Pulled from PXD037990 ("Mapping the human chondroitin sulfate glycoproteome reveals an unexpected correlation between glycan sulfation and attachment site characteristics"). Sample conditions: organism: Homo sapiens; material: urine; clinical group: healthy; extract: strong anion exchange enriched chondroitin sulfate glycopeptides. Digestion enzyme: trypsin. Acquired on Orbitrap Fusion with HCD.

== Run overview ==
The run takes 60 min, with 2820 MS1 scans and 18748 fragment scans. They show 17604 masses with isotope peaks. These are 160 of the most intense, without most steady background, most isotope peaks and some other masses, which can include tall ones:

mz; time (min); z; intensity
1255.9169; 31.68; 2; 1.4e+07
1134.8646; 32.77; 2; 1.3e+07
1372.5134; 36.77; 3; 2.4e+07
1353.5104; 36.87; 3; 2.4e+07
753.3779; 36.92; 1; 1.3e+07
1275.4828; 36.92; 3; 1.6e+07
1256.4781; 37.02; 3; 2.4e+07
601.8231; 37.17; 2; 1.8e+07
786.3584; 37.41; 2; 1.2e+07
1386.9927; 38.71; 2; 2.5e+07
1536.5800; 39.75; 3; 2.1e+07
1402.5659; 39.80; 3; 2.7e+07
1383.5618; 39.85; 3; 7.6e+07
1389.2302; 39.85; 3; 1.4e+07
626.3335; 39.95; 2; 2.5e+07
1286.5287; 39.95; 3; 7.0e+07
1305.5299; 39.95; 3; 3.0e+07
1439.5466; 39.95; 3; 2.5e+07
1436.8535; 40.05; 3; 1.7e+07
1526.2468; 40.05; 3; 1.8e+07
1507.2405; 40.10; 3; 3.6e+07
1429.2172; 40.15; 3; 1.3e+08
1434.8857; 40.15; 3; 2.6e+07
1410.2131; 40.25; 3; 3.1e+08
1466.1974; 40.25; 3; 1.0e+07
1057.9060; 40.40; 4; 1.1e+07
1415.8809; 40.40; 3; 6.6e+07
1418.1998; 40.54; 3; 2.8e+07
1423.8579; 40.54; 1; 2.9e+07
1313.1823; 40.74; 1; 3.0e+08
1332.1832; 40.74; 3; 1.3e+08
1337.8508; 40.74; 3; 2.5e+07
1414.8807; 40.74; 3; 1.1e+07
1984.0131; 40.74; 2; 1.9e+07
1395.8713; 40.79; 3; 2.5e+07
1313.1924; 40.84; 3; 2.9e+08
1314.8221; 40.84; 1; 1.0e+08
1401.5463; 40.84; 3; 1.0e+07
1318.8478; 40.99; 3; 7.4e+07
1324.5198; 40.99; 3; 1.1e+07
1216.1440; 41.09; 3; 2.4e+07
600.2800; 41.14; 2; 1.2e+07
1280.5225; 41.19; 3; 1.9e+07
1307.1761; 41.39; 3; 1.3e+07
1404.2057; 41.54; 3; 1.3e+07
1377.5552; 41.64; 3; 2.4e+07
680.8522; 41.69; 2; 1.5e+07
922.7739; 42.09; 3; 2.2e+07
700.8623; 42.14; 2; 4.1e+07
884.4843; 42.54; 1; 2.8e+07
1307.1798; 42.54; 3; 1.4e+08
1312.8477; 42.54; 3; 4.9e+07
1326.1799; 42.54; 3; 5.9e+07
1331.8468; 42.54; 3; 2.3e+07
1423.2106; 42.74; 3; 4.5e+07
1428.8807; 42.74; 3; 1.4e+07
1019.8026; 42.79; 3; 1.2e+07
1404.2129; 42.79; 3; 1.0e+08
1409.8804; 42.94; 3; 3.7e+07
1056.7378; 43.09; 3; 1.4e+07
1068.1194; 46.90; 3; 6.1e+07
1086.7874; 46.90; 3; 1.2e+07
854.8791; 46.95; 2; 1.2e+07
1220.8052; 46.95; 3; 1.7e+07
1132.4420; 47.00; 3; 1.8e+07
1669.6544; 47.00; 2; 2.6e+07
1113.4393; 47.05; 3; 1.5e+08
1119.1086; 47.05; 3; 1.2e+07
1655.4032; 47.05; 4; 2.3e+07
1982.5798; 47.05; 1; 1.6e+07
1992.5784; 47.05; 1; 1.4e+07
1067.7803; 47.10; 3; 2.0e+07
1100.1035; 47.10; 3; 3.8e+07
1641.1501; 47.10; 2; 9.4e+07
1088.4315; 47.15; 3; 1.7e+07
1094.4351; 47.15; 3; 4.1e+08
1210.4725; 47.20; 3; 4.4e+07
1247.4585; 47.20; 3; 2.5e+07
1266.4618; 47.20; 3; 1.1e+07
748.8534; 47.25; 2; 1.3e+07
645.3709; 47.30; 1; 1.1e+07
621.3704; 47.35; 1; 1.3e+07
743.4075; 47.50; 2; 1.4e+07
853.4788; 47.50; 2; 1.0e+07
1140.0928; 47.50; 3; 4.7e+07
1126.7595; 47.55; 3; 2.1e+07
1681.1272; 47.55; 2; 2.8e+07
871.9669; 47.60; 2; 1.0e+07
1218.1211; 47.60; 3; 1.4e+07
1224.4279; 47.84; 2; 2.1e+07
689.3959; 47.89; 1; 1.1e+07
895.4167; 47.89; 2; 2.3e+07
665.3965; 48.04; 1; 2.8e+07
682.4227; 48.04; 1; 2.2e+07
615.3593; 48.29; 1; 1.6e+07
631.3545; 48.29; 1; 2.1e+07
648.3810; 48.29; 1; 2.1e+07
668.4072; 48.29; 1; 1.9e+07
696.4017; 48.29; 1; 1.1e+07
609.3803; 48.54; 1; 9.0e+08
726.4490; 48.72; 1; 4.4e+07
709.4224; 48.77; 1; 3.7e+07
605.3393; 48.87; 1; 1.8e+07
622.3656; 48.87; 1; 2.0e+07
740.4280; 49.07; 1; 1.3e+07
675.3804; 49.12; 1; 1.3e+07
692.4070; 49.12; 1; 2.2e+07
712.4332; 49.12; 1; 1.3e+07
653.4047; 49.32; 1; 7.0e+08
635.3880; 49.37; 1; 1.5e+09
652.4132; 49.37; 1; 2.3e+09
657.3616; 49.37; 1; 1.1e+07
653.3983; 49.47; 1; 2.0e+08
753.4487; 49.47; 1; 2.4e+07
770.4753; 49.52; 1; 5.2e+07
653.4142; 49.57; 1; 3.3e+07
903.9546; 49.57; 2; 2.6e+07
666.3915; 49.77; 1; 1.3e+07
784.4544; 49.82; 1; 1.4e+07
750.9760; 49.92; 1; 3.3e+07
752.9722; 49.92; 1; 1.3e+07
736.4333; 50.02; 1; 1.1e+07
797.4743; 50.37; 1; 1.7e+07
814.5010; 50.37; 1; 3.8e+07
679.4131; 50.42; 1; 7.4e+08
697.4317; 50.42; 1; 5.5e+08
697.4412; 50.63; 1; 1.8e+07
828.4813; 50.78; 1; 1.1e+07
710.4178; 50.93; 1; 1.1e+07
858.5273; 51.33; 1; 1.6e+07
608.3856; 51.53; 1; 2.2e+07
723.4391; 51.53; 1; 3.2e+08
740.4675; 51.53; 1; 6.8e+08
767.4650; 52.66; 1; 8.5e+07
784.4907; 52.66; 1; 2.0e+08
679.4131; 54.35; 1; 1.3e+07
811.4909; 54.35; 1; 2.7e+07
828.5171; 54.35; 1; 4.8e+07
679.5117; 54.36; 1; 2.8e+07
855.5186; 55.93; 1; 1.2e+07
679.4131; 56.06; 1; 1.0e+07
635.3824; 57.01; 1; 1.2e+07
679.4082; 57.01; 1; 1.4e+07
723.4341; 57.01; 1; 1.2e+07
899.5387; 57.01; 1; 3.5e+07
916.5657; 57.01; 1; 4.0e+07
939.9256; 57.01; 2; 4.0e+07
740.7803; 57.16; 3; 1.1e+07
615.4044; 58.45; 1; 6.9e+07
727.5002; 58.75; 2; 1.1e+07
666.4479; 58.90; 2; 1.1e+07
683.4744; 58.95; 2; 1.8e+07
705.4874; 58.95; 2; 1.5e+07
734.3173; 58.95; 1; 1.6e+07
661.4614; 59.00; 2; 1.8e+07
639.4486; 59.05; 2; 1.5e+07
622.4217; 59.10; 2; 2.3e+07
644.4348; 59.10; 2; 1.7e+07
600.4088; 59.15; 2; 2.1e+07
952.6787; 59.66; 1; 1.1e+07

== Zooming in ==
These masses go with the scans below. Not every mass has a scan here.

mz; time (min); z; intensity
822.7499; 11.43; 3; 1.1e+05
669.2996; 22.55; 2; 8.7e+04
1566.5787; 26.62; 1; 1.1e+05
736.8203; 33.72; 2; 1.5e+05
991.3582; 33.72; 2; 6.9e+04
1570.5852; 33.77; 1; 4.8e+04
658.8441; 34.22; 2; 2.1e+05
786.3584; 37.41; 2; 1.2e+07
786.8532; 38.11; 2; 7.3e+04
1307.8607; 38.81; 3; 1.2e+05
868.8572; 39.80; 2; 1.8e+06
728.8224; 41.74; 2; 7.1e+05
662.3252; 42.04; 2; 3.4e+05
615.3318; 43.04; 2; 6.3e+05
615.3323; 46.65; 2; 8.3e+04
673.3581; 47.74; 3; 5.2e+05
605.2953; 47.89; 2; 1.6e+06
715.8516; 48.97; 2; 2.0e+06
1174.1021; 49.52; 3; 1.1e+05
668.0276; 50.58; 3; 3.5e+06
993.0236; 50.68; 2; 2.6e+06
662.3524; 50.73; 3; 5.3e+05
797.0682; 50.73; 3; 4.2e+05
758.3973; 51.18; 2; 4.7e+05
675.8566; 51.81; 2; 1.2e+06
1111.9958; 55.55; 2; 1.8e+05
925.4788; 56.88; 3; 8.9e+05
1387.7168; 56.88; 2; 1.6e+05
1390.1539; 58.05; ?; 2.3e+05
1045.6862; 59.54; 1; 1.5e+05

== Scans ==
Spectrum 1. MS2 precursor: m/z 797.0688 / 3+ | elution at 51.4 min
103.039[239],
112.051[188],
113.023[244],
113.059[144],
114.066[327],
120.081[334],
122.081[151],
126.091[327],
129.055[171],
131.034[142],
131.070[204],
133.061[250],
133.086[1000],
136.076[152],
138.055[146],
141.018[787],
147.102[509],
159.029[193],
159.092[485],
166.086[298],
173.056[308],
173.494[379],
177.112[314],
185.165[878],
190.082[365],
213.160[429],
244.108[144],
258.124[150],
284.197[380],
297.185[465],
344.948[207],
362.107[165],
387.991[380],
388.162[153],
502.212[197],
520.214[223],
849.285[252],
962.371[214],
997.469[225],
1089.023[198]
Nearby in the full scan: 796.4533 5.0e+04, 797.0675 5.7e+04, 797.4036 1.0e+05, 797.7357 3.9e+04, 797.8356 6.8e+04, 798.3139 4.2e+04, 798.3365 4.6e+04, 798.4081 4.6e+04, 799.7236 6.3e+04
Fragment ions:
- y(1) +F, 166.086
- y(20)^2+, 1089.023
- b(2) +VI, 213.160
- b(3) +A, 284.197
- a(2), 185.165
- imm. F, 120.081
Possible identities: {"VIALGSGIENDDKQHTTETTLF": "60%", "another sequence or form": "40%"}

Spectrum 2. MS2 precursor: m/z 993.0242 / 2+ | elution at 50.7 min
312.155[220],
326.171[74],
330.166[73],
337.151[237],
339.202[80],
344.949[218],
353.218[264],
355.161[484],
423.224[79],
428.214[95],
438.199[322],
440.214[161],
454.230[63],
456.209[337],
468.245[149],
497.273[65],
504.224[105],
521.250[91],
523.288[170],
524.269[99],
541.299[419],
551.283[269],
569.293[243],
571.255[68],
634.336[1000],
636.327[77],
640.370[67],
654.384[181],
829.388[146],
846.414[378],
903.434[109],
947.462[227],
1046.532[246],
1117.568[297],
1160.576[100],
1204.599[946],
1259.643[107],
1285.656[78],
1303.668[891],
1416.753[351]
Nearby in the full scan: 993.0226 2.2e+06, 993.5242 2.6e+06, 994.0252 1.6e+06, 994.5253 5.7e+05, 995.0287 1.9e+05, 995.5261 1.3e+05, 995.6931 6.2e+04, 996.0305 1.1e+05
Fragment ions:
- y(4), 521.250
- y(5) +L, 634.336
- y(7) +PD, 846.414
- y(8) +T, 947.462
- y(9) +V, 1046.532
- y(10) +A, 1117.568
- y(11) +S, 1204.599
- y(12) +V, 1303.668
- y(13) +I, 1416.753
- b(3) +[Gln->pyro-Glu]-QKD, 355.161
- b(4) +T, 456.209
- b(5) +L, 569.293
- y(4)-NH3, 504.224
- y(7)-NH3, 829.388
- y(12)-H2O, 1285.656
- b(3)-H2O, 337.151
- b(4)-H2O, 438.199
- b(5)-H2O, 551.283
- a(4), 428.214
- a(5), 541.299
- internal DTL-H2O, 312.155
- internal PDL, 326.171
- internal DTL, 330.166
- internal PDLN, 440.214
- internal PDLNM, 571.255
Possible identities: {"[Gln->pyro-Glu]-QKDTLIVSAVTPDLNMTR": "99%"}

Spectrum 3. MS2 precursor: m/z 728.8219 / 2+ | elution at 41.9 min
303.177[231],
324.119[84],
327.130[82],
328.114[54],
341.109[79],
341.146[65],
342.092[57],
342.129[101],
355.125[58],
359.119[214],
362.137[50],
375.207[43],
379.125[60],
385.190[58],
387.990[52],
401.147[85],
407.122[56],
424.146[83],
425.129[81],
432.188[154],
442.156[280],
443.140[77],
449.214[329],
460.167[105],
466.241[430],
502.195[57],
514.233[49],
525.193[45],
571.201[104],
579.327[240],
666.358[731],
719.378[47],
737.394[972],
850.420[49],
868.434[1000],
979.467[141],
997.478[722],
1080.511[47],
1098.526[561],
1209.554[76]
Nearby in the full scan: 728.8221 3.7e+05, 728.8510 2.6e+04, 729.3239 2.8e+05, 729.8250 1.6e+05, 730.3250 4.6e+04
Fragment ions:
- y(2) +QR, 303.177
- y(3) +Y, 466.241
- y(4) +I, 579.327
- y(5) +S, 666.358
- y(6) +A, 737.394
- y(7) +M, 868.434
- y(8) +E, 997.478
- y(9) +T, 1098.526
- b(3) +DDQ, 359.119
- b(4) +T, 460.167
- y(3)-NH3, 449.214
- y(6)-H2O, 719.378
- y(7)-H2O, 850.420
- y(8)-H2O, 979.467
- y(9)-H2O, 1080.511
- y(10)-NH3, 1209.554
- b(3)-H2O, 341.109
- b(3)-NH3, 342.092
- b(4)-H2O, 442.156
- b(4)-NH3, 443.140
- b(5)-H2O, 571.201
- internal TEM, 362.137
Possible identities: {"DDQTEMASIYQR": "99%"}

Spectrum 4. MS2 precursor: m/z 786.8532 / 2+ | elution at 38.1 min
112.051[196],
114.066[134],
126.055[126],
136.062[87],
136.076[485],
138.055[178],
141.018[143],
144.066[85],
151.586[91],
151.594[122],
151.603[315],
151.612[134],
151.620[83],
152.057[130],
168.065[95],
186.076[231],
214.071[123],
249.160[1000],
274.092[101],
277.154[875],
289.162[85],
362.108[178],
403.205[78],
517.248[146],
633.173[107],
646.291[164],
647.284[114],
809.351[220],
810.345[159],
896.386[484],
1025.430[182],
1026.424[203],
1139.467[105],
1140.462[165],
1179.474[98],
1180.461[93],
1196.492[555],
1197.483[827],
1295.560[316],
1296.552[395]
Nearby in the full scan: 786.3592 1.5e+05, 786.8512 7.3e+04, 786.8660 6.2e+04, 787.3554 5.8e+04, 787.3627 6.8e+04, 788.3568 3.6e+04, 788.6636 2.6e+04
Fragment ions:
- y(2) +NR, 289.162
- y(3) +N, 403.205
- y(4) +N, 517.248
- y(5) +E, 646.291
- y(6) +Y, 809.351
- y(7) +S, 896.386
- y(8) +E, 1025.430
- y(9) +N[Deamidated], 1140.462
- y(10) +G, 1197.483
- y(11) +V, 1296.552
- b(2) +YL, 277.154
- y(10)-H2O, 1179.474
- y(10)-NH3, 1180.461
- a(2), 249.160
- imm. Y, 136.076
- y(8) M+1, 1026.424
Possible identities: {"YLVGN[Deamidated]ESYENNNR": "80%", "YLVGNESYENNNR picked at isotope +1": "10%"}
Either deamidation, or the instrument picked a heavier isotope.

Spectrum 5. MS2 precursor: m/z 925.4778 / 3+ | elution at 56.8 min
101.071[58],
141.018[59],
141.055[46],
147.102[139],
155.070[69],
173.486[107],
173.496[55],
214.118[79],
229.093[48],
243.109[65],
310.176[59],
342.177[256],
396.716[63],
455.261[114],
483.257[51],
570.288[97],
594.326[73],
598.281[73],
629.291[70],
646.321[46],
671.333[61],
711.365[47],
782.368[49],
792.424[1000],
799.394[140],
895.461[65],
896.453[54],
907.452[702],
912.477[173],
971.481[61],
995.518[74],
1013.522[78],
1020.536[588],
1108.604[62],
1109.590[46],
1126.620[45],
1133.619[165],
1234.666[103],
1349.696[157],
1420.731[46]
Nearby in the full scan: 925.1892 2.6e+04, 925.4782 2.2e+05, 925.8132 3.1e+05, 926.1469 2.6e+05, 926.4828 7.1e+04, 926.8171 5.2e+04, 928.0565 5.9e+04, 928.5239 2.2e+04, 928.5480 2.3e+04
Fragment ions:
- y(2) +YK, 310.176
- y(5) +GNL, 594.326
- y(7) +PT, 792.424
- y(7)^2+, 396.716
- y(8) +D, 907.452
- y(9) +I, 1020.536
- y(10) +L, 1133.619
- y(11) +T, 1234.666
- y(12) +D, 1349.696
- y(13) +A, 1420.731
- b(2) +VN, 214.118
- b(3) +Q, 342.177
- b(4) +L, 455.261
- b(5) +D, 570.288
- b(6) +T, 671.333
- b(7) +Q, 799.394
- b(8) +L, 912.477
- b(9) +T, 1013.522
- b(10) +L, 1126.620
- b(7)-NH3, 782.368
- b(9)-H2O, 995.518
- b(10)-H2O, 1108.604
- b(10)-NH3, 1109.590
- internal NN, 229.093
- internal NQ, 243.109
- internal PTGNL, 483.257
- internal PTGNLY, 646.321
- imm. Q, 101.071
Possible identities: {"VNQLDTQLTLNNADTLIDPTGNLYK": "99%"}

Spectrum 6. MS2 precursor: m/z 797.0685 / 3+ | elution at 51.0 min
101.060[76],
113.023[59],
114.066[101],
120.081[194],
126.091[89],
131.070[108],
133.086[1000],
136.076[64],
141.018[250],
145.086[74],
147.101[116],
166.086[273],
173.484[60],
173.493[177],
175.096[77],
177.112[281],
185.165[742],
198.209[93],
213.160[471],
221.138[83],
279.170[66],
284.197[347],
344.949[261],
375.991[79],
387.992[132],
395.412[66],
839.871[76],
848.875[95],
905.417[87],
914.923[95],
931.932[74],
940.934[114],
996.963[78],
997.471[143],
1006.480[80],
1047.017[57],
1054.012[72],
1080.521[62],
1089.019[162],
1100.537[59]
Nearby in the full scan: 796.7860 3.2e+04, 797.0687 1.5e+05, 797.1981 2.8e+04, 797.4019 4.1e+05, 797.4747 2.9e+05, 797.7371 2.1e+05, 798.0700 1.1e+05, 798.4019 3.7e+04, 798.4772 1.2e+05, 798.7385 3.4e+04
Fragment ions:
- y(1) +F, 166.086
- y(2) +L, 279.170
- y(18)^2+, 996.963
- y(20)^2+ +AL, 1089.019
- b(2) +VI, 213.160
- b(3) +A, 284.197
- b(20)-H2O^2+, 1047.017
- a(2), 185.165
- imm. F, 120.081
- y(18)^2+ M+1, 997.471
Possible identities: {"VIALGSGIENDDKQHTTETTLF": "90%"}

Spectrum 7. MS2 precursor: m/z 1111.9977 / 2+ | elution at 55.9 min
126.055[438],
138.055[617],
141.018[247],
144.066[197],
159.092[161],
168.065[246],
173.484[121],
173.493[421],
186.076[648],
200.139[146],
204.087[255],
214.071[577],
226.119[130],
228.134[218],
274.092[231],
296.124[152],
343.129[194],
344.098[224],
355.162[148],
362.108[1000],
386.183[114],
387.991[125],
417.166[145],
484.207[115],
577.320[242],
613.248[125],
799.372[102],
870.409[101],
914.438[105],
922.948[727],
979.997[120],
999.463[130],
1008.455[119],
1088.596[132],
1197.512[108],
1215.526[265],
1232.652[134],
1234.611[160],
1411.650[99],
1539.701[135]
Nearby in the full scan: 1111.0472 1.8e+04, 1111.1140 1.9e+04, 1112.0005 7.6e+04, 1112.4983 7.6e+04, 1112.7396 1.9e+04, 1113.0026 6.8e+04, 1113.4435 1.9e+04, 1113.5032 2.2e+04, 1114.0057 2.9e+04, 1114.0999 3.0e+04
Fragment ions:
- y(2) +NY, 296.124
- y(9), 1008.455
- b(3) +THF, 386.183
- b(7), 799.372
- b(8) +A, 870.409
- b(11) +ESE, 1215.526
- b(13) +PV, 1411.650
- b(15) +GA, 1539.701
- b(11)-H2O, 1197.512
- imm. W, 159.092
Possible identities: {"THFEGINAESEPVGAWAMNY": "90%"}

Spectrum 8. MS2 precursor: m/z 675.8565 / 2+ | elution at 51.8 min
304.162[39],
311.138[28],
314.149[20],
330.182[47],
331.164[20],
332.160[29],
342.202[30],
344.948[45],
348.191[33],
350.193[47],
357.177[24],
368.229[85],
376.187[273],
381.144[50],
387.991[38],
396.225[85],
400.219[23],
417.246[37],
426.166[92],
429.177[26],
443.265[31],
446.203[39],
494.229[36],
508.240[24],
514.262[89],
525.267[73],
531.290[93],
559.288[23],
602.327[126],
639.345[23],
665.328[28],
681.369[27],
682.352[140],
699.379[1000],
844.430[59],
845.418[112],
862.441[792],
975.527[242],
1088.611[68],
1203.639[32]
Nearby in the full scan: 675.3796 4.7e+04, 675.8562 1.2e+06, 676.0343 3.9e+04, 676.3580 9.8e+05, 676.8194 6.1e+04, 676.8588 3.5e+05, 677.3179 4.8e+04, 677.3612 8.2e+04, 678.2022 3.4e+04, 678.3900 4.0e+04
Fragment ions:
- y(2) +ER, 304.162
- y(3) +L, 417.246
- y(4) +N, 531.290
- y(5) +A, 602.327
- y(6) +P, 699.379
- y(6)^2+, 350.193
- y(7) +Y, 862.441
- y(8) +I, 975.527
- y(9) +L, 1088.611
- y(10) +D, 1203.639
- b(3) +FDL, 376.187
- y(3)-NH3, 400.219
- y(4)-NH3, 514.262
- y(6)-H2O, 681.369
- y(6)-NH3, 682.352
- y(7)-H2O, 844.430
- y(7)-NH3, 845.418
- a(3), 348.191
- internal YPA, 332.160
- internal DLI, 342.202
- internal NLE, 357.177
- internal PANL, 396.225
- internal YPAN, 446.203
- internal PANLE, 525.267
Possible identities: {"FDLIYPANLER": "99%"}

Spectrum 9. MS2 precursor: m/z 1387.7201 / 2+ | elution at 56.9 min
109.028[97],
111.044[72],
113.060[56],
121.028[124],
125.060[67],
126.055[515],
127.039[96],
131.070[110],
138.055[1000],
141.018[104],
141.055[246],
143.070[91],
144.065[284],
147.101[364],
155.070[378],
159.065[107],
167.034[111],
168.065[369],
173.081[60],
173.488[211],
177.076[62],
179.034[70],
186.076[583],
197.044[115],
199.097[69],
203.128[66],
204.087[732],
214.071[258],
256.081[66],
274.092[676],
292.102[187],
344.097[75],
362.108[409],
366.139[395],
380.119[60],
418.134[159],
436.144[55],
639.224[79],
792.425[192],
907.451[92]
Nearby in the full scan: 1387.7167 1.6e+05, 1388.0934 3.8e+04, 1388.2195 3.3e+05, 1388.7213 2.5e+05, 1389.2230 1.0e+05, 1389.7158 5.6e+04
Fragment ions:
- y(7), 792.425
- y(8) +D, 907.451
Possible identities: {"VNQLDTQLTLNNADTLIDPTGNLYK": "60%", "another sequence or form": "40%"}

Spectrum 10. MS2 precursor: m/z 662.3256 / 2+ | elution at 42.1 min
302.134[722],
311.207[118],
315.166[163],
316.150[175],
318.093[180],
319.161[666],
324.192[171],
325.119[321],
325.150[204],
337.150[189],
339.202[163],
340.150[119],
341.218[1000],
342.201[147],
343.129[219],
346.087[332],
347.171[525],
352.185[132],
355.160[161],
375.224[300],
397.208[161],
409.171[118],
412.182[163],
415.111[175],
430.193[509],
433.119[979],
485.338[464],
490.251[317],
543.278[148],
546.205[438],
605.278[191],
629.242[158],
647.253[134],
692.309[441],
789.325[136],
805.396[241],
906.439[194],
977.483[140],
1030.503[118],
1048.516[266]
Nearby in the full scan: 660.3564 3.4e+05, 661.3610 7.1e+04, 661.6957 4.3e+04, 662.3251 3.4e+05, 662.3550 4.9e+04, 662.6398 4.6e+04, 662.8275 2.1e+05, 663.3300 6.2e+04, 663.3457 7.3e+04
Fragment ions:
- y(3) +DIK, 375.224
- y(4) +D, 490.251
- y(5) +D, 605.278
- y(6) +S, 692.309
- y(7) +L, 805.396
- y(8) +T, 906.439
- y(9) +A, 977.483
- y(10) +A, 1048.516
- b(3) +FQA, 347.171
- y(10)-H2O, 1030.503
- internal LSD, 316.150
- internal SDD, 318.093
- internal DDD, 346.087
- internal SDDD, 433.119
Possible identities: {"FQAATLSDDDIK": "99%"}

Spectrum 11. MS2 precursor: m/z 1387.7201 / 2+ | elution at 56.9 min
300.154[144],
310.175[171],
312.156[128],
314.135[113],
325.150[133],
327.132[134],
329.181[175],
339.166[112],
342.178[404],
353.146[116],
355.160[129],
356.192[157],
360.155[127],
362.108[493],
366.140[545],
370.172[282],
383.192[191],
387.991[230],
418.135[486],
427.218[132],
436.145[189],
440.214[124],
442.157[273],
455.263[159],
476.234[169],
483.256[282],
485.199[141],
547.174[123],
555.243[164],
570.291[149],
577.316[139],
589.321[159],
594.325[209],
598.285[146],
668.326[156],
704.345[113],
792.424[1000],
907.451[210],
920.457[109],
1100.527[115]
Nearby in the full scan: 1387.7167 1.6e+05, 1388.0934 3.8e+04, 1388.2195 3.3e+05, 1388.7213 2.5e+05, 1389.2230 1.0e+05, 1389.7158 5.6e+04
Same neutral mass as scan 5, in a different charge state and at about the same time. Shared peaks include that scan's b(3), b(4), b(5), y(2), y(5), y(7) and y(8).
Fragment ions:
- y(2) +YK, 310.175
- y(5) +GNL, 594.325
- y(7) +PT, 792.424
- y(8) +D, 907.451
- b(3) +VNQ, 342.178
- b(4) +L, 455.263
- b(5) +D, 570.291
- b(3)-NH3, 325.150
- internal DPT, 314.135
- internal TLN, 329.181
- internal NQL, 356.192
- internal PTGN, 370.172
- internal IDPT, 427.218
- internal PTGNL, 483.256
Possible identities: {"VNQLDTQLTLNNADTLIDPTGNLYK": "90%"}

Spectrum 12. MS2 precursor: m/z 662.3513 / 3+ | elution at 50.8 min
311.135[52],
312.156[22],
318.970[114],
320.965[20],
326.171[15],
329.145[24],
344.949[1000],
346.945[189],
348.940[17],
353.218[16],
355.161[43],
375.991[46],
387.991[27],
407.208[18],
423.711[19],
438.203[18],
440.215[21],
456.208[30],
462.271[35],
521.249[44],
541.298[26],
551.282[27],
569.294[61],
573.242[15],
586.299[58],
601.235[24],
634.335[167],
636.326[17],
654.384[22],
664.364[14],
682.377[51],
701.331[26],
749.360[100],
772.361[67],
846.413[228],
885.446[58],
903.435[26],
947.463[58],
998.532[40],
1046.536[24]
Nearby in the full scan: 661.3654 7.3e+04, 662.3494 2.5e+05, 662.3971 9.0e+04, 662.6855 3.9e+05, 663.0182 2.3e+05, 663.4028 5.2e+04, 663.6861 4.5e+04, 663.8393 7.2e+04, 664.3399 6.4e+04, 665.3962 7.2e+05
Same neutral mass as scan 2, in a different charge state and at about the same time. Shared peaks include scan 2's b(3), b(4), b(5), y(4), y(5), y(7), y(8) and y(9).
Fragment ions:
- y(3) +MTR, 407.208
- y(4) +N, 521.249
- y(5) +L, 634.335
- y(6) +D, 749.360
- y(7) +P, 846.413
- y(7)^2+, 423.711
- y(8) +T, 947.463
- y(9) +V, 1046.536
- b(3) +[Gln->pyro-Glu]-QKD, 355.161
- b(4) +T, 456.208
- b(5) +L, 569.294
- b(6) +I, 682.377
- b(4)-H2O, 438.203
- b(5)-H2O, 551.282
- b(6)-H2O, 664.364
- a(5), 541.298
- a(6), 654.384
- internal PDL, 326.171
- internal PDLN, 440.215
Possible identities: {"[Gln->pyro-Glu]-QKDTLIVSAVTPDLNMTR": "99%"}

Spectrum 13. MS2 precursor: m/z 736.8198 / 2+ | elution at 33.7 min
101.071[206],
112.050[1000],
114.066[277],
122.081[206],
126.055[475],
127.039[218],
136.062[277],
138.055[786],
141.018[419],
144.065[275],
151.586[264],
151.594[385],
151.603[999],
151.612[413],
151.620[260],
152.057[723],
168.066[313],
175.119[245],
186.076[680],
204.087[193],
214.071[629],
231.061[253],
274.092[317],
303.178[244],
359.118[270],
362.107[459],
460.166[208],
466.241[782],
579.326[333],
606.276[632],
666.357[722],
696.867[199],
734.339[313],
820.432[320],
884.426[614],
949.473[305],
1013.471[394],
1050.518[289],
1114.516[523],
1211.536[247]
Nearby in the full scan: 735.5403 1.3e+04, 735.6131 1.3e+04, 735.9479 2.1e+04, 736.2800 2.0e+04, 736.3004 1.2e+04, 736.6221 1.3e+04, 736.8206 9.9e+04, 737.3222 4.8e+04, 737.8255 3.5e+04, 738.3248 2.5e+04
Relative to scan 3, this peptide measures about 16.00 Da heavier. Recurring here: scan 3's b(3), b(4), y(2), y(3), y(4) and y(5). Moved by the same mass: that scan's y(7) to 884.426, y(8) to 1013.471, y(9) to 1114.516.
Fragment ions:
- y(1) +R, 175.119
- y(2) +Q, 303.178
- y(3) +Y, 466.241
- y(4) +I, 579.326
- y(5) +S, 666.357
- y(7) +M[Oxidation]A, 884.426
- y(8) +E, 1013.471
- y(9) +T, 1114.516
- b(2) +DD, 231.061
- b(3) +Q, 359.118
- b(4) +T, 460.166
- y(7)-CH4SO, 820.432
- y(8)-CH4SO, 949.473
- y(9)-CH4SO, 1050.518
- imm. Q, 101.071
Possible identities: {"DDQTEM[Oxidation]ASIYQR": "99%"}

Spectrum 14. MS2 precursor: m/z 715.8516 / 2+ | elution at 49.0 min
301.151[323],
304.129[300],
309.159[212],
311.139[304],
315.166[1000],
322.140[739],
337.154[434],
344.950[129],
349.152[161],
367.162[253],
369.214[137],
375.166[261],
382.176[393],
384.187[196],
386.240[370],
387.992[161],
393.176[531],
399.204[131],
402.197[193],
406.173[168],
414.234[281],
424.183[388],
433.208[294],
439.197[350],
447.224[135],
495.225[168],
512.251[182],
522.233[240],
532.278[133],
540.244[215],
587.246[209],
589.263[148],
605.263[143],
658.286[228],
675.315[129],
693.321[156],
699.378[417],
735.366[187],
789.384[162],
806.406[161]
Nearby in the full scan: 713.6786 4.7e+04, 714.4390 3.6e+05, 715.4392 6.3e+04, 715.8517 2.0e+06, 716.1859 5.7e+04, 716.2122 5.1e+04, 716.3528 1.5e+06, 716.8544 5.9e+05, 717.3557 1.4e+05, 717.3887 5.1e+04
Fragment ions:
- b(3) +LSN, 315.166
- b(4) +V, 414.234
- b(7) +TGY, 735.366
- b(8) +A, 806.406
- b(8)-NH3, 789.384
- a(4), 386.240
Possible identities: {"LSNVTGYAFYQPA": "50%", "another sequence or form": "50%"}

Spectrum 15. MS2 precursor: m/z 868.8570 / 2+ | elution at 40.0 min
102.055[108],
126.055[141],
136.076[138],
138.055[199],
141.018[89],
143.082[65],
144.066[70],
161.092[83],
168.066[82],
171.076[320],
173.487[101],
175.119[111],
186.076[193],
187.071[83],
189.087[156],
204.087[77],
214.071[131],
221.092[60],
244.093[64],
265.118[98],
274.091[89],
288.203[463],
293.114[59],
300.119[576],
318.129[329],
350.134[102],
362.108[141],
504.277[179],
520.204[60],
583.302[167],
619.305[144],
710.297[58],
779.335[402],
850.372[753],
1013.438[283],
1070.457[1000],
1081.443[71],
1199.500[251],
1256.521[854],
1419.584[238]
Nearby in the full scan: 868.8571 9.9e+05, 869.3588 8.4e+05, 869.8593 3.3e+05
Fragment ions:
- y(7), 779.335
- y(8) +A, 850.372
- y(9) +Y, 1013.438
- y(10) +G, 1070.457
- y(11) +E, 1199.500
- y(12) +G, 1256.521
- y(13) +Y, 1419.584
- y(13)^2+, 710.297
- b(2) +ST, 189.087
- b(3) +E, 318.129
- b(2)-H2O, 171.076
- b(3)-H2O, 300.119
- b(5)-H2O, 520.204
- a(2), 161.092
- internal GE, 187.071
- internal YG, 221.092
- internal GEG, 244.093
- internal EY-CO, 265.118
- internal EY, 293.114
- internal EYG, 350.134
- imm. E, 102.055
- imm. Y, 136.076
Possible identities: {"STEYGEGYACDTDLRG": "90%"}

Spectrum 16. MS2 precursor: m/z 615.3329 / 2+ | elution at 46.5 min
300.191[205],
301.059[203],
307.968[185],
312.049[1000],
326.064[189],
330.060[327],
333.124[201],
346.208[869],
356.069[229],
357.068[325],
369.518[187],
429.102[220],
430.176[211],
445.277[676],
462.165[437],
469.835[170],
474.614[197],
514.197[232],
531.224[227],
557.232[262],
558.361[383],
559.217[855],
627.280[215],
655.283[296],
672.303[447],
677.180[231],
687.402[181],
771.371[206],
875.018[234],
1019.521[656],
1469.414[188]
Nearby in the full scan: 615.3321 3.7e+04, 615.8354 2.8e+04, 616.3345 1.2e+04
Fragment ions:
- y(3) +AQK, 346.208
- y(4) +V, 445.277
- y(5) +I, 558.361
- y(6) +E, 687.402
- y(9) +SNM, 1019.521
- b(6), 672.303
- internal SNM, 333.124
- internal PSNM, 430.176
- internal SNME, 462.165
- internal PSNME, 559.217
Possible identities: {"LPSNMEIVAQK": "99%"}

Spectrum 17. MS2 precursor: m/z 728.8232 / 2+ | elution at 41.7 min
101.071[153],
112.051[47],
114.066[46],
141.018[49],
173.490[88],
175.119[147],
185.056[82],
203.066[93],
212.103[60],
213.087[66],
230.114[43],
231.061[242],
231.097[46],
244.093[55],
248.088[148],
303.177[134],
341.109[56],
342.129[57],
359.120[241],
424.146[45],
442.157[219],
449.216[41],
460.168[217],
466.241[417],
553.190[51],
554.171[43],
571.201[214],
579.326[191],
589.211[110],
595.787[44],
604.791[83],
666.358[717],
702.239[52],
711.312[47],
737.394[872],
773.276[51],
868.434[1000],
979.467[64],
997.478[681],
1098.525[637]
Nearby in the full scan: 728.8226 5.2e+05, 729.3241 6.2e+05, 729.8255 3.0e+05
The same precursor as scan 3 and at about the same time. The peaks in common include scan 3's y(2), y(3), y(4), y(5), y(6), y(7), y(8) and y(9).
Fragment ions:
- y(1) +R, 175.119
- y(2) +Q, 303.177
- y(3) +Y, 466.241
- y(4) +I, 579.326
- y(5) +S, 666.358
- y(6) +A, 737.394
- y(7) +M, 868.434
- y(8) +E, 997.478
- y(9) +T, 1098.525
- b(2) +DD, 231.061
- b(3) +Q, 359.120
- b(4) +T, 460.168
- b(5) +E, 589.211
- y(3)-NH3, 449.216
- y(8)-H2O, 979.467
- y(10)-H2O^2+, 604.791
- b(3)-H2O, 341.109
- b(4)-H2O, 442.157
- b(5)-H2O, 571.201
- b(6)-H2O, 702.239
- b(7)-H2O, 773.276
- a(2), 203.066
- internal QT-H2O, 212.103
- internal TE-H2O, 213.087
- internal QT, 230.114
- internal TE, 231.097
- internal DQ, 244.093
- imm. Q, 101.071
Possible identities: {"DDQTEMASIYQR": "99%"}

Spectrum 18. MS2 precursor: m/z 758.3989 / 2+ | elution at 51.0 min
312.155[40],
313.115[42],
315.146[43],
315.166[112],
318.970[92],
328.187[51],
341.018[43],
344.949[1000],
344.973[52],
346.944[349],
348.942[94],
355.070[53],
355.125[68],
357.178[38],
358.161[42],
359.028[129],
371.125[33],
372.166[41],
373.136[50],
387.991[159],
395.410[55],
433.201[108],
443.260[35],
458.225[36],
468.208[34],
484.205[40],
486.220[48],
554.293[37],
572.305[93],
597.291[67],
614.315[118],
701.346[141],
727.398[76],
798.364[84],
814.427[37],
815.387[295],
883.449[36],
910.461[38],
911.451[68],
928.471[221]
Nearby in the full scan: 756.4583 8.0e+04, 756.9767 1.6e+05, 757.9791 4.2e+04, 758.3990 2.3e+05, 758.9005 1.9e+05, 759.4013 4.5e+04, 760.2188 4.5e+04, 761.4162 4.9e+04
Fragment ions:
- b(3) +NSL, 315.166
- b(4) +K, 443.260
- b(5) +E, 572.305
- b(6) +E, 701.346
- b(7) +N, 815.387
- b(8) +L, 928.471
- y(3)-H2O, 358.161
- b(5)-H2O, 554.293
- b(7)-NH3, 798.364
- b(8)-H2O, 910.461
- b(8)-NH3, 911.451
- internal LVD, 328.187
- internal EEN-H2O, 355.125
- internal ENL, 357.178
- internal EEN, 373.136
- internal EENL, 486.220
Possible identities: {"NSLKEENLLVDEI": "99%"}

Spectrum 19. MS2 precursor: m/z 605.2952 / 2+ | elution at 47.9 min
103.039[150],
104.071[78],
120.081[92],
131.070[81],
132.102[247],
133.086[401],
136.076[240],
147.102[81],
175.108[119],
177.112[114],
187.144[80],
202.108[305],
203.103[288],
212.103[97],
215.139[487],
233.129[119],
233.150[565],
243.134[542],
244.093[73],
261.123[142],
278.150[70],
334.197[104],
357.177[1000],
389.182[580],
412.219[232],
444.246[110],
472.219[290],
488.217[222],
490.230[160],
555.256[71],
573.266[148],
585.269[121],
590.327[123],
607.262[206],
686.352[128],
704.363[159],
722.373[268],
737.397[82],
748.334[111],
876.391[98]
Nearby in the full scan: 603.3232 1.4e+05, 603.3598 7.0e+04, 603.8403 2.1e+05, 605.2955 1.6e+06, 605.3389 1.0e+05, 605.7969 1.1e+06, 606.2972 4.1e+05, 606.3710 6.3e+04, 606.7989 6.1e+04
Fragment ions:
- y(1) +L, 132.102
- y(2) +T, 233.150
- y(3) +T, 334.197
- y(6) +PYQ, 722.373
- b(2) +IE, 243.134
- b(3) +N, 357.177
- b(4) +M, 488.217
- b(5) +P, 585.269
- b(6) +Y, 748.334
- b(7) +Q, 876.391
- y(4)-H2O, 444.246
- y(6)-H2O, 704.363
- a(2), 215.139
- internal TT-CO, 175.108
- internal TT, 203.103
- internal PY-CO, 233.129
- internal EN, 244.093
- internal PY, 261.123
- internal PYQ, 389.182
- internal PYQT, 490.230
- imm. Y, 136.076
Possible identities: {"IENMPYQTTL": "99%"}

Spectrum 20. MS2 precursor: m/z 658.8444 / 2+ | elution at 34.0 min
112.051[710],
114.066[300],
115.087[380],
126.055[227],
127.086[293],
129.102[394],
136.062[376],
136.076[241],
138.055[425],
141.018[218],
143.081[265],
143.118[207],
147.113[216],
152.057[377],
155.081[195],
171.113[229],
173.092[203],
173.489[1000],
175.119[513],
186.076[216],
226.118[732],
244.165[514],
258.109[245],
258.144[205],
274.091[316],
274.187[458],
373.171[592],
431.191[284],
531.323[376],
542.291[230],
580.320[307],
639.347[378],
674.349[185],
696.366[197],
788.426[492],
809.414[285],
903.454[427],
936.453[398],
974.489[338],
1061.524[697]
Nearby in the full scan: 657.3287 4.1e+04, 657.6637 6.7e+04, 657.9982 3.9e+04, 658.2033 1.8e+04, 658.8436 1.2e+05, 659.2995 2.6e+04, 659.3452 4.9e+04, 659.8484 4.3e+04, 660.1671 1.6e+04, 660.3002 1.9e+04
Fragment ions:
- y(1) +R, 175.119
- y(2) +V, 274.187
- y(4) +KE, 531.323
- y(6) +QE, 788.426
- y(7) +D, 903.454
- y(8) +A, 974.489
- y(9) +S, 1061.524
- b(2) +AA, 143.081
- a(2), 115.087
Possible identities: {"AALSADQEKEVR": "99%"}

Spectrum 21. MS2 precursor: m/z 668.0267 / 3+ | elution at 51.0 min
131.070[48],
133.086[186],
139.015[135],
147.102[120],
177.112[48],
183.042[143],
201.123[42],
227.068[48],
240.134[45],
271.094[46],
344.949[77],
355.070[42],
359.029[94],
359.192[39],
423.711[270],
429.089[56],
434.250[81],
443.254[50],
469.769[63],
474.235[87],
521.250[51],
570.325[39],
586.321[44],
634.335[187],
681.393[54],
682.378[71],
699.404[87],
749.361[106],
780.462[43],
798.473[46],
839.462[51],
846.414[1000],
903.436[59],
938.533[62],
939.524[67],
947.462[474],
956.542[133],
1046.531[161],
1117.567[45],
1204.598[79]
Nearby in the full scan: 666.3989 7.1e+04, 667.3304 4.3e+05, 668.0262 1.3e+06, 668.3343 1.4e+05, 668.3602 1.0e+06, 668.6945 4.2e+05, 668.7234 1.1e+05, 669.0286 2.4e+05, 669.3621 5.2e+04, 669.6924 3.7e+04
Against scan 2, the neutral mass is about 17.02 Da heavier. Recurring here: that scan's y(4), y(5), y(7), y(8), y(9), y(10) and y(11). Shifted by that mass: scan 2's b(5) to 586.321.
Fragment ions:
- y(4), 521.250
- y(5) +L, 634.335
- y(6) +D, 749.361
- y(7) +P, 846.414
- y(7)^2+, 423.711
- y(8) +T, 947.462
- y(8)^2+, 474.235
- y(9) +V, 1046.531
- y(10) +A, 1117.567
- y(11) +S, 1204.598
- b(5), 586.321
- b(6) +I, 699.404
- b(7) +V, 798.473
- b(8)^2+ +S, 443.254
- b(9) +A, 956.542
- b(2)-NH3, 240.134
- b(6)-H2O, 681.393
- b(6)-NH3, 682.378
- b(7)-H2O, 780.462
- b(8)-H2O^2+, 434.250
- b(9)-H2O, 938.533
- b(9)-H2O^2+, 469.769
- b(11)-NH3^2+, 570.325
- internal VT, 201.123
- internal SAVT, 359.192
Possible identities: {"QKDTLIVSAVTPDLNMTR": "99%"}

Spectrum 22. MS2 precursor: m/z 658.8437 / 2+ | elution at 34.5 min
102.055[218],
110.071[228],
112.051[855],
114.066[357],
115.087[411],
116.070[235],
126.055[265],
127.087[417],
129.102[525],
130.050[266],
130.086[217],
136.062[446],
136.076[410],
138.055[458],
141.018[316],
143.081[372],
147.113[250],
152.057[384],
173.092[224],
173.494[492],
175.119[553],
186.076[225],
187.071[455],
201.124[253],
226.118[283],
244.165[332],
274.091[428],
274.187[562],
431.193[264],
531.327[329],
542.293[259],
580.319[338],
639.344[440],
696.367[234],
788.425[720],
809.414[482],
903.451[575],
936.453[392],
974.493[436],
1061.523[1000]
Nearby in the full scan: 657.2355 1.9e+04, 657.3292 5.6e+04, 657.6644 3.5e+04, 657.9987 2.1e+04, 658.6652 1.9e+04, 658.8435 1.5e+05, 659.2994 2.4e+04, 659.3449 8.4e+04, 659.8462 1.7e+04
The same precursor as scan 20. Recurring here: scan 20's b(2), y(1), y(2), y(4), y(6), y(7), y(8) and y(9).
Fragment ions:
- y(1) +R, 175.119
- y(2) +V, 274.187
- y(4) +KE, 531.327
- y(6) +QE, 788.425
- y(7) +D, 903.451
- y(8) +A, 974.493
- y(9) +S, 1061.523
- b(2) +AA, 143.081
- a(2), 115.087
- imm. E, 102.055
Possible identities: {"AALSADQEKEVR": "99%"}

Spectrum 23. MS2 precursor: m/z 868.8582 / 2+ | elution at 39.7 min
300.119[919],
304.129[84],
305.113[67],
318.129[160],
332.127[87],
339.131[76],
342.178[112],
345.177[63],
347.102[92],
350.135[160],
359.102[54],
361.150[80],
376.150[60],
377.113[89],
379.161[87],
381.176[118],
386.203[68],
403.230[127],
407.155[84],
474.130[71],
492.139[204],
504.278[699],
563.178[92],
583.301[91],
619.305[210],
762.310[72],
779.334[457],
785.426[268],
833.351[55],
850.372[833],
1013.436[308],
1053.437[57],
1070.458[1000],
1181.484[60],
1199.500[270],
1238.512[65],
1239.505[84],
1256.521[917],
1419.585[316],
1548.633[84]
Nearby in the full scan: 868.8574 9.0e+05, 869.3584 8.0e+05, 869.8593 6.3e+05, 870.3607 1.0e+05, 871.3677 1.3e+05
Same precursor as scan 15 and at about the same time. Shared peaks include scan 15's b(3), y(7), y(8), y(9), y(10), y(11), y(12) and y(13).
Fragment ions:
- y(7), 779.334
- y(8) +A, 850.372
- y(9) +Y, 1013.436
- y(10) +G, 1070.458
- y(11) +E, 1199.500
- y(12) +G, 1256.521
- y(13) +Y, 1419.585
- y(14) +E, 1548.633
- b(3) +STE, 318.129
- y(7)-NH3, 762.310
- y(8)-NH3, 833.351
- y(10)-NH3, 1053.437
- y(11)-H2O, 1181.484
- y(12)-H2O, 1238.512
- y(12)-NH3, 1239.505
- b(3)-H2O, 300.119
- internal EYG-H2O, 332.127
- internal EYG, 350.135
- internal YGEG, 407.155
Possible identities: {"STEYGEGYACDTDLRG": "90%"}

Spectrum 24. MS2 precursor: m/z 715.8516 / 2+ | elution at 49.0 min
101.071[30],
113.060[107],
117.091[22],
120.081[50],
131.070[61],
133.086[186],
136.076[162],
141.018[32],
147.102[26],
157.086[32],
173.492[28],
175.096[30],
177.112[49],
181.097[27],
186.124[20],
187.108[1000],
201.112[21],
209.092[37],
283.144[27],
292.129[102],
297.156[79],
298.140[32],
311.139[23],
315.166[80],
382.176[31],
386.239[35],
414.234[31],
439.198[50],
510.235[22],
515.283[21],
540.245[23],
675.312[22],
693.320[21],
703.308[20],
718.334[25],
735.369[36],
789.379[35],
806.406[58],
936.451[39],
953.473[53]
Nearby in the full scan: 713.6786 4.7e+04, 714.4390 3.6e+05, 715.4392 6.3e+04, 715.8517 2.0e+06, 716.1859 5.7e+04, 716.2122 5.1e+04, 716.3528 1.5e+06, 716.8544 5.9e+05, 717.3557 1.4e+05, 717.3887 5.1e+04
Fragment ions:
- y(2) +PA, 187.108
- b(3) +LSN, 315.166
- b(4) +V, 414.234
- b(5) +T, 515.283
- b(7) +GY, 735.369
- b(8) +A, 806.406
- b(9) +F, 953.473
- b(3)-H2O, 297.156
- b(3)-NH3, 298.140
- b(8)-NH3, 789.379
- b(9)-NH3, 936.451
- a(4), 386.239
- internal FY-CO, 283.144
- internal YQ, 292.129
- internal FY, 311.139
- internal YAF, 382.176
- internal FYQ, 439.198
- internal AFYQ, 510.235
- imm. Q, 101.071
- imm. F, 120.081
- imm. Y, 136.076
Possible identities: {"LSNVTGYAFYQPA": "99%"}

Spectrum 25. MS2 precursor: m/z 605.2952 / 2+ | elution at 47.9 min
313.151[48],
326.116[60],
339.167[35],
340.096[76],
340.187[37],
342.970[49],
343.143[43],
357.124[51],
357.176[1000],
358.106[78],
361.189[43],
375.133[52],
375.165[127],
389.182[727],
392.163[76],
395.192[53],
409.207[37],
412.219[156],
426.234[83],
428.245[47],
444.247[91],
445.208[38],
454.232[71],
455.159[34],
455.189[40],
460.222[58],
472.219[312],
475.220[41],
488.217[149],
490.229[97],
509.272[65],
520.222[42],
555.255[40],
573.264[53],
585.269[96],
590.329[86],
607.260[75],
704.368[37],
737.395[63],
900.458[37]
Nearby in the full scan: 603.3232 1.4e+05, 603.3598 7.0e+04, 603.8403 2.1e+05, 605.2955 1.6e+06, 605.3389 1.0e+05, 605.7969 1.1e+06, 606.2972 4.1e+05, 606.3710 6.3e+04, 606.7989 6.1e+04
Fragment ions:
- b(3) +IEN, 357.176
- b(4) +M, 488.217
- b(5) +P, 585.269
- y(4)-H2O, 444.247
- y(6)-H2O, 704.368
- b(3)-H2O, 339.167
- a(4), 460.222
- internal NMP, 343.143
- internal ENM-H2O, 357.124
- internal ENM, 375.133
- internal PYQ, 389.182
- internal MPY, 392.163
- internal PYQT, 490.229
- internal MPYQ, 520.222
Possible identities: {"IENMPYQTTL": "35%", "another sequence or form": "65%"}

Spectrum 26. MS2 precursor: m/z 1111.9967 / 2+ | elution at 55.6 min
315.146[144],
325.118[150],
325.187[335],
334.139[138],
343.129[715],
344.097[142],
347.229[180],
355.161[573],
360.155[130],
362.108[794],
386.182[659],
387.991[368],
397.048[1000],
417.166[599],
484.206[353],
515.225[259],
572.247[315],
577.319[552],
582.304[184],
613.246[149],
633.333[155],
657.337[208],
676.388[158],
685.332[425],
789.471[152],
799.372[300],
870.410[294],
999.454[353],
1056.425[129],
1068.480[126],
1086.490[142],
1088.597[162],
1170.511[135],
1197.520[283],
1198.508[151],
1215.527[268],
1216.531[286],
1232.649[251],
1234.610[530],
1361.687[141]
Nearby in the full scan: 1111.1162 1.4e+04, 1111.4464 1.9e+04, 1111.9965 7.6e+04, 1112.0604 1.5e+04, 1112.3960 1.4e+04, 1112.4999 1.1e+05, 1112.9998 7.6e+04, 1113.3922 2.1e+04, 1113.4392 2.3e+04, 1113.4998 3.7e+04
The same precursor as scan 7 and at about the same time. The peaks in common include that scan's b(3), b(7), b(8) and b(11).
Fragment ions:
- b(3) +THF, 386.182
- b(4) +E, 515.225
- b(5) +G, 572.247
- b(6) +I, 685.332
- b(7) +N, 799.372
- b(8) +A, 870.410
- b(9) +E, 999.454
- b(10) +S, 1086.490
- b(11) +E, 1215.527
- b(10)-H2O, 1068.480
- b(11)-H2O, 1197.520
- b(11)-NH3, 1198.508
- a(6), 657.337
- internal GAW, 315.146
- internal PVGA, 325.187
- internal FEG, 334.139
- internal PVGAWA, 582.304
- b(11) M+1, 1216.531
Possible identities: {"THFEGINAESEPVGAWAMNY": "90%"}

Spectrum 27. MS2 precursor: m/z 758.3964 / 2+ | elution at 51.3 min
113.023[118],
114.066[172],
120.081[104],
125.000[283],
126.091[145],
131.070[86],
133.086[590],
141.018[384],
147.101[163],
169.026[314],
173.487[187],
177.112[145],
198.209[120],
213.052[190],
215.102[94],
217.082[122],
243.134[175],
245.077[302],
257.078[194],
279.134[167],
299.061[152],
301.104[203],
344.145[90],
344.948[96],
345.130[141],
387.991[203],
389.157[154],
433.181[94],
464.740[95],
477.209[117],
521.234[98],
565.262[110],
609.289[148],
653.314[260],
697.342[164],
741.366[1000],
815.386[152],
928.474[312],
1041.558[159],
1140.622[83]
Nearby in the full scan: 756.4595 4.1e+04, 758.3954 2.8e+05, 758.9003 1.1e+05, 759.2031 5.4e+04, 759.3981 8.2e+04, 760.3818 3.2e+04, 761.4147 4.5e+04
Fragment ions:
- b(7), 815.386
- b(8) +L, 928.474
- b(8)^2+, 464.740
- b(9) +L, 1041.558
- b(10) +V, 1140.622
- y(2)-H2O, 243.134
Possible identities: {"NSLKEENLLVDEI": "65%", "another sequence or form": "35%"}

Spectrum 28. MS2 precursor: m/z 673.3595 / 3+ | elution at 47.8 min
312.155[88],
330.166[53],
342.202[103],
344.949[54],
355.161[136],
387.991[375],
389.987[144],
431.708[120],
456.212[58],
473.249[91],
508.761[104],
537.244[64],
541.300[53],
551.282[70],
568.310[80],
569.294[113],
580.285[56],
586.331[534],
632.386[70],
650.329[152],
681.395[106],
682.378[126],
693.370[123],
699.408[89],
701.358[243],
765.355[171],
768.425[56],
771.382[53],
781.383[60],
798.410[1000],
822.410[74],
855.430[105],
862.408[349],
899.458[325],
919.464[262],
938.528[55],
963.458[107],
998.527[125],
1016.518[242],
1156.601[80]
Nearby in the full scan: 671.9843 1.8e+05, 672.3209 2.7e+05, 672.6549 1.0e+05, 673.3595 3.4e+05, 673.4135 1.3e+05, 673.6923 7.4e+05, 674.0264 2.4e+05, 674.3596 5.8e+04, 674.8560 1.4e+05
Against scan 21, this peptide measures about 16.00 Da heavier. The peaks in common include scan 21's b(6). Shifted by that mass, divided by the ion's charge: scan 21's y(4) to 537.244, y(5) to 650.329, y(6) to 765.355, y(7) to 862.408, y(7)^2+ to 431.708.
Fragment ions:
- y(4), 537.244
- y(5) +L, 650.329
- y(6) +D, 765.355
- y(7) +P, 862.408
- y(7)^2+, 431.708
- y(8) +T, 963.458
- b(6), 699.408
- y(4)-CH4SO, 473.249
- y(5)-CH4SO, 586.331
- y(6)-CH4SO, 701.358
- y(7)-CH4SO, 798.410
- y(8)-CH4SO, 899.458
- y(9)-CH4SO, 998.527
- y(11)-CH4SO, 1156.601
- b(3)-NH3, 355.161
- b(4)-NH3, 456.212
- b(5)-H2O, 568.310
- b(5)-NH3, 569.294
- b(6)-H2O, 681.395
- b(6)-NH3, 682.378
- b(9)-H2O, 938.528
- internal DTL-H2O, 312.155
- internal DTL, 330.166
Possible identities: {"QKDTLIVSAVTPDLNM[Oxidation]TR": "90%"}

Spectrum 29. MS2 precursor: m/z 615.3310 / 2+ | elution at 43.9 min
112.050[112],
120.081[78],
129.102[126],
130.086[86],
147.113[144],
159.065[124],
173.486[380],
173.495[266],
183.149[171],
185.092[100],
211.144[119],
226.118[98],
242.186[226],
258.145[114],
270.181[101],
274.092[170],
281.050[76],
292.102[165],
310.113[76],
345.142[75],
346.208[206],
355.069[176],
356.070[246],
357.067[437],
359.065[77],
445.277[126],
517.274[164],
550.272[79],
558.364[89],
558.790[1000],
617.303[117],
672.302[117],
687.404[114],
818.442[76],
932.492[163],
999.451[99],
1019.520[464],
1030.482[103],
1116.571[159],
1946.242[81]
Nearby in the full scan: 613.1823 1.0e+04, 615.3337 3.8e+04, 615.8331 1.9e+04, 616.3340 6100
The same precursor as scan 16, but 3 min earlier. Shared peaks include scan 16's b(6), y(3), y(4), y(5), y(6) and y(9).
Fragment ions:
- y(1) +K, 147.113
- y(3) +AQ, 346.208
- y(4) +V, 445.277
- y(5) +I, 558.364
- y(6) +E, 687.404
- y(7) +M, 818.442
- y(8) +N, 932.492
- y(9) +S, 1019.520
- y(10) +P, 1116.571
- y(10)^2+, 558.790
- b(2) +LP, 211.144
- b(6), 672.302
- y(1)-H2O, 129.102
- y(1)-NH3, 130.086
- y(2)-NH3, 258.145
- y(10)-NH3^2+, 550.272
- a(2), 183.149
- a(3), 270.181
- internal PS, 185.092
Possible identities: {"LPSNMEIVAQK": "99%"}

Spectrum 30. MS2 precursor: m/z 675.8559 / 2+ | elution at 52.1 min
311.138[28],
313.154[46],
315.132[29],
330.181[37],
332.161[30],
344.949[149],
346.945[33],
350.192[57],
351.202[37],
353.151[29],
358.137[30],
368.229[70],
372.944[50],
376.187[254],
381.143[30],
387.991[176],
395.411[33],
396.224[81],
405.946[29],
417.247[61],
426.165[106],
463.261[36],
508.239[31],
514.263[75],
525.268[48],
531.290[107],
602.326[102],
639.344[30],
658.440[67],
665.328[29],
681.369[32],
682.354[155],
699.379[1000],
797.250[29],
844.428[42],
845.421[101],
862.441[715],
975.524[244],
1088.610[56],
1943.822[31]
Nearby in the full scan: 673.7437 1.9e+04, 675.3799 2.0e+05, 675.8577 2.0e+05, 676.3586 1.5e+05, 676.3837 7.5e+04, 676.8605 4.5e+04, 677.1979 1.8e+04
The same precursor as scan 8 and at about the same time. Recurring here: that scan's y(3), y(4), y(5), y(6), y(6)^2+, y(7), y(8) and y(9).
Fragment ions:
- y(3) +LER, 417.247
- y(4) +N, 531.290
- y(5) +A, 602.326
- y(6) +P, 699.379
- y(6)^2+, 350.192
- y(7) +Y, 862.441
- y(8) +I, 975.524
- y(9) +L, 1088.610
- b(3) +FDL, 376.187
- y(4)-NH3, 514.263
- y(6)-H2O, 681.369
- y(6)-NH3, 682.354
- y(7)-H2O, 844.428
- y(7)-NH3, 845.421
- internal YPA, 332.161
- internal PANL, 396.224
- internal PANLE, 525.268
Possible identities: {"FDLIYPANLER": "99%"}

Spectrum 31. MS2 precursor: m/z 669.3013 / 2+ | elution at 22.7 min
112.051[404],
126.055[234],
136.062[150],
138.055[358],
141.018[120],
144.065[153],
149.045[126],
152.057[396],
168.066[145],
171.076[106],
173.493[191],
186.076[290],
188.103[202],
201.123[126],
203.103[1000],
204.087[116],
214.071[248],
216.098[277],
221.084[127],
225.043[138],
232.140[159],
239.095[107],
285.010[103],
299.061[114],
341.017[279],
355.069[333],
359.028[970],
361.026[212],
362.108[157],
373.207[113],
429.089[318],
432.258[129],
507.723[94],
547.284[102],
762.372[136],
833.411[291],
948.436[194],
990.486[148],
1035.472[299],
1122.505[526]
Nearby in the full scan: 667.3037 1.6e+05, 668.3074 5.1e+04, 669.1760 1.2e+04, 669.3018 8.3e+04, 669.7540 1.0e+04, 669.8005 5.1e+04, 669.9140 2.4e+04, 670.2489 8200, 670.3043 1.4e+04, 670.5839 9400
Fragment ions:
- y(2) +GR, 232.140
- y(4) +SI, 432.258
- y(5) +D, 547.284
- y(8) +GTQ, 833.411
- y(9) +D, 948.436
- y(10) +S, 1035.472
- y(11) +S, 1122.505
- b(2) +NT, 216.098
- a(2), 188.103
Possible identities: {"NTSSDGTQDSIGR": "99%"}

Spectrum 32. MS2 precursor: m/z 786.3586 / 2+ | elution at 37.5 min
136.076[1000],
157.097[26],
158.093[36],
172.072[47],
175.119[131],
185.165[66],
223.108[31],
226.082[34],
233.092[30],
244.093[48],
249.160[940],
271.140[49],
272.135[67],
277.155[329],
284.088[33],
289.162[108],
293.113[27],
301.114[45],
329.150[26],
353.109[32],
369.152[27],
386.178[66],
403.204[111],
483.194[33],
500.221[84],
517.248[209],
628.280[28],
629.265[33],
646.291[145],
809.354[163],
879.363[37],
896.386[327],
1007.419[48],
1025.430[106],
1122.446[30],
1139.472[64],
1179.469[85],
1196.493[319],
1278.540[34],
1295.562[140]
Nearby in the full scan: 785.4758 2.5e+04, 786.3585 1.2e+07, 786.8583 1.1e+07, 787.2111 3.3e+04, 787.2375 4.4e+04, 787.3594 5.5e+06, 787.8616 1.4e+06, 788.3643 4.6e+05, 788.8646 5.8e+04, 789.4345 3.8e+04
Fragment ions:
- y(1) +R, 175.119
- y(2) +N, 289.162
- y(3) +N, 403.204
- y(4) +N, 517.248
- y(5) +E, 646.291
- y(6) +Y, 809.354
- y(7) +S, 896.386
- y(8) +E, 1025.430
- y(9) +N, 1139.472
- y(10) +G, 1196.493
- y(11) +V, 1295.562
- b(2) +YL, 277.155
- y(1)-NH3, 158.093
- y(2)-NH3, 272.135
- y(3)-NH3, 386.178
- y(4)-NH3, 500.221
- y(5)-H2O, 628.280
- y(5)-NH3, 629.265
- y(7)-NH3, 879.363
- y(8)-H2O, 1007.419
- y(9)-NH3, 1122.446
- y(10)-NH3, 1179.469
- y(11)-NH3, 1278.540
- a(2), 249.160
- internal VG, 157.097
- internal GN, 172.072
- internal NE-H2O, 226.082
- internal NE, 244.093
- internal VGN, 271.140
- internal YE, 293.113
- internal GNE, 301.114
- imm. Y, 136.076
Possible identities: {"YLVGNESYENNNR": "99%"}

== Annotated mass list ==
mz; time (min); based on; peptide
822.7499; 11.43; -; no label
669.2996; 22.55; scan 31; NTSSDGTQDSIGR
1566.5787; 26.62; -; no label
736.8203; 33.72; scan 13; DDQTEM[Oxidation]ASIYQR
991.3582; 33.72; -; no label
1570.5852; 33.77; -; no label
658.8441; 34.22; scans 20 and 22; AALSADQEKEVR
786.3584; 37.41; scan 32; YLVGNESYENNNR
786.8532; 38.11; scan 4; YLVGN[Deamidated]ESYENNNR (uncertain)
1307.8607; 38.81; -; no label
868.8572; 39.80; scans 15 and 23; STEYGEGYACDTDLRG
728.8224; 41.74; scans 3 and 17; DDQTEMASIYQR
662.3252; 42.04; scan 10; FQAATLSDDDIK
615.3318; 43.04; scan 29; LPSNMEIVAQK
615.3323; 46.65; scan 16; LPSNMEIVAQK
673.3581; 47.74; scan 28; QKDTLIVSAVTPDLNM[Oxidation]TR
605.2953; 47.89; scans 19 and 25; IENMPYQTTL
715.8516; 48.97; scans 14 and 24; LSNVTGYAFYQPA
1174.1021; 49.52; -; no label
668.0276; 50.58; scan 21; QKDTLIVSAVTPDLNMTR
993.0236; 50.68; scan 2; [Gln->pyro-Glu]-QKDTLIVSAVTPDLNMTR
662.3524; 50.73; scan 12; [Gln->pyro-Glu]-QKDTLIVSAVTPDLNMTR
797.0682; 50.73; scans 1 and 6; VIALGSGIENDDKQHTTETTLF
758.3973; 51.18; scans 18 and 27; NSLKEENLLVDEI
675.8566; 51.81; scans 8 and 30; FDLIYPANLER
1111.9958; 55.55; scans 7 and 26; THFEGINAESEPVGAWAMNY
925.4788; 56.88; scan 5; VNQLDTQLTLNNADTLIDPTGNLYK
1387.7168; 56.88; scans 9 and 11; VNQLDTQLTLNNADTLIDPTGNLYK
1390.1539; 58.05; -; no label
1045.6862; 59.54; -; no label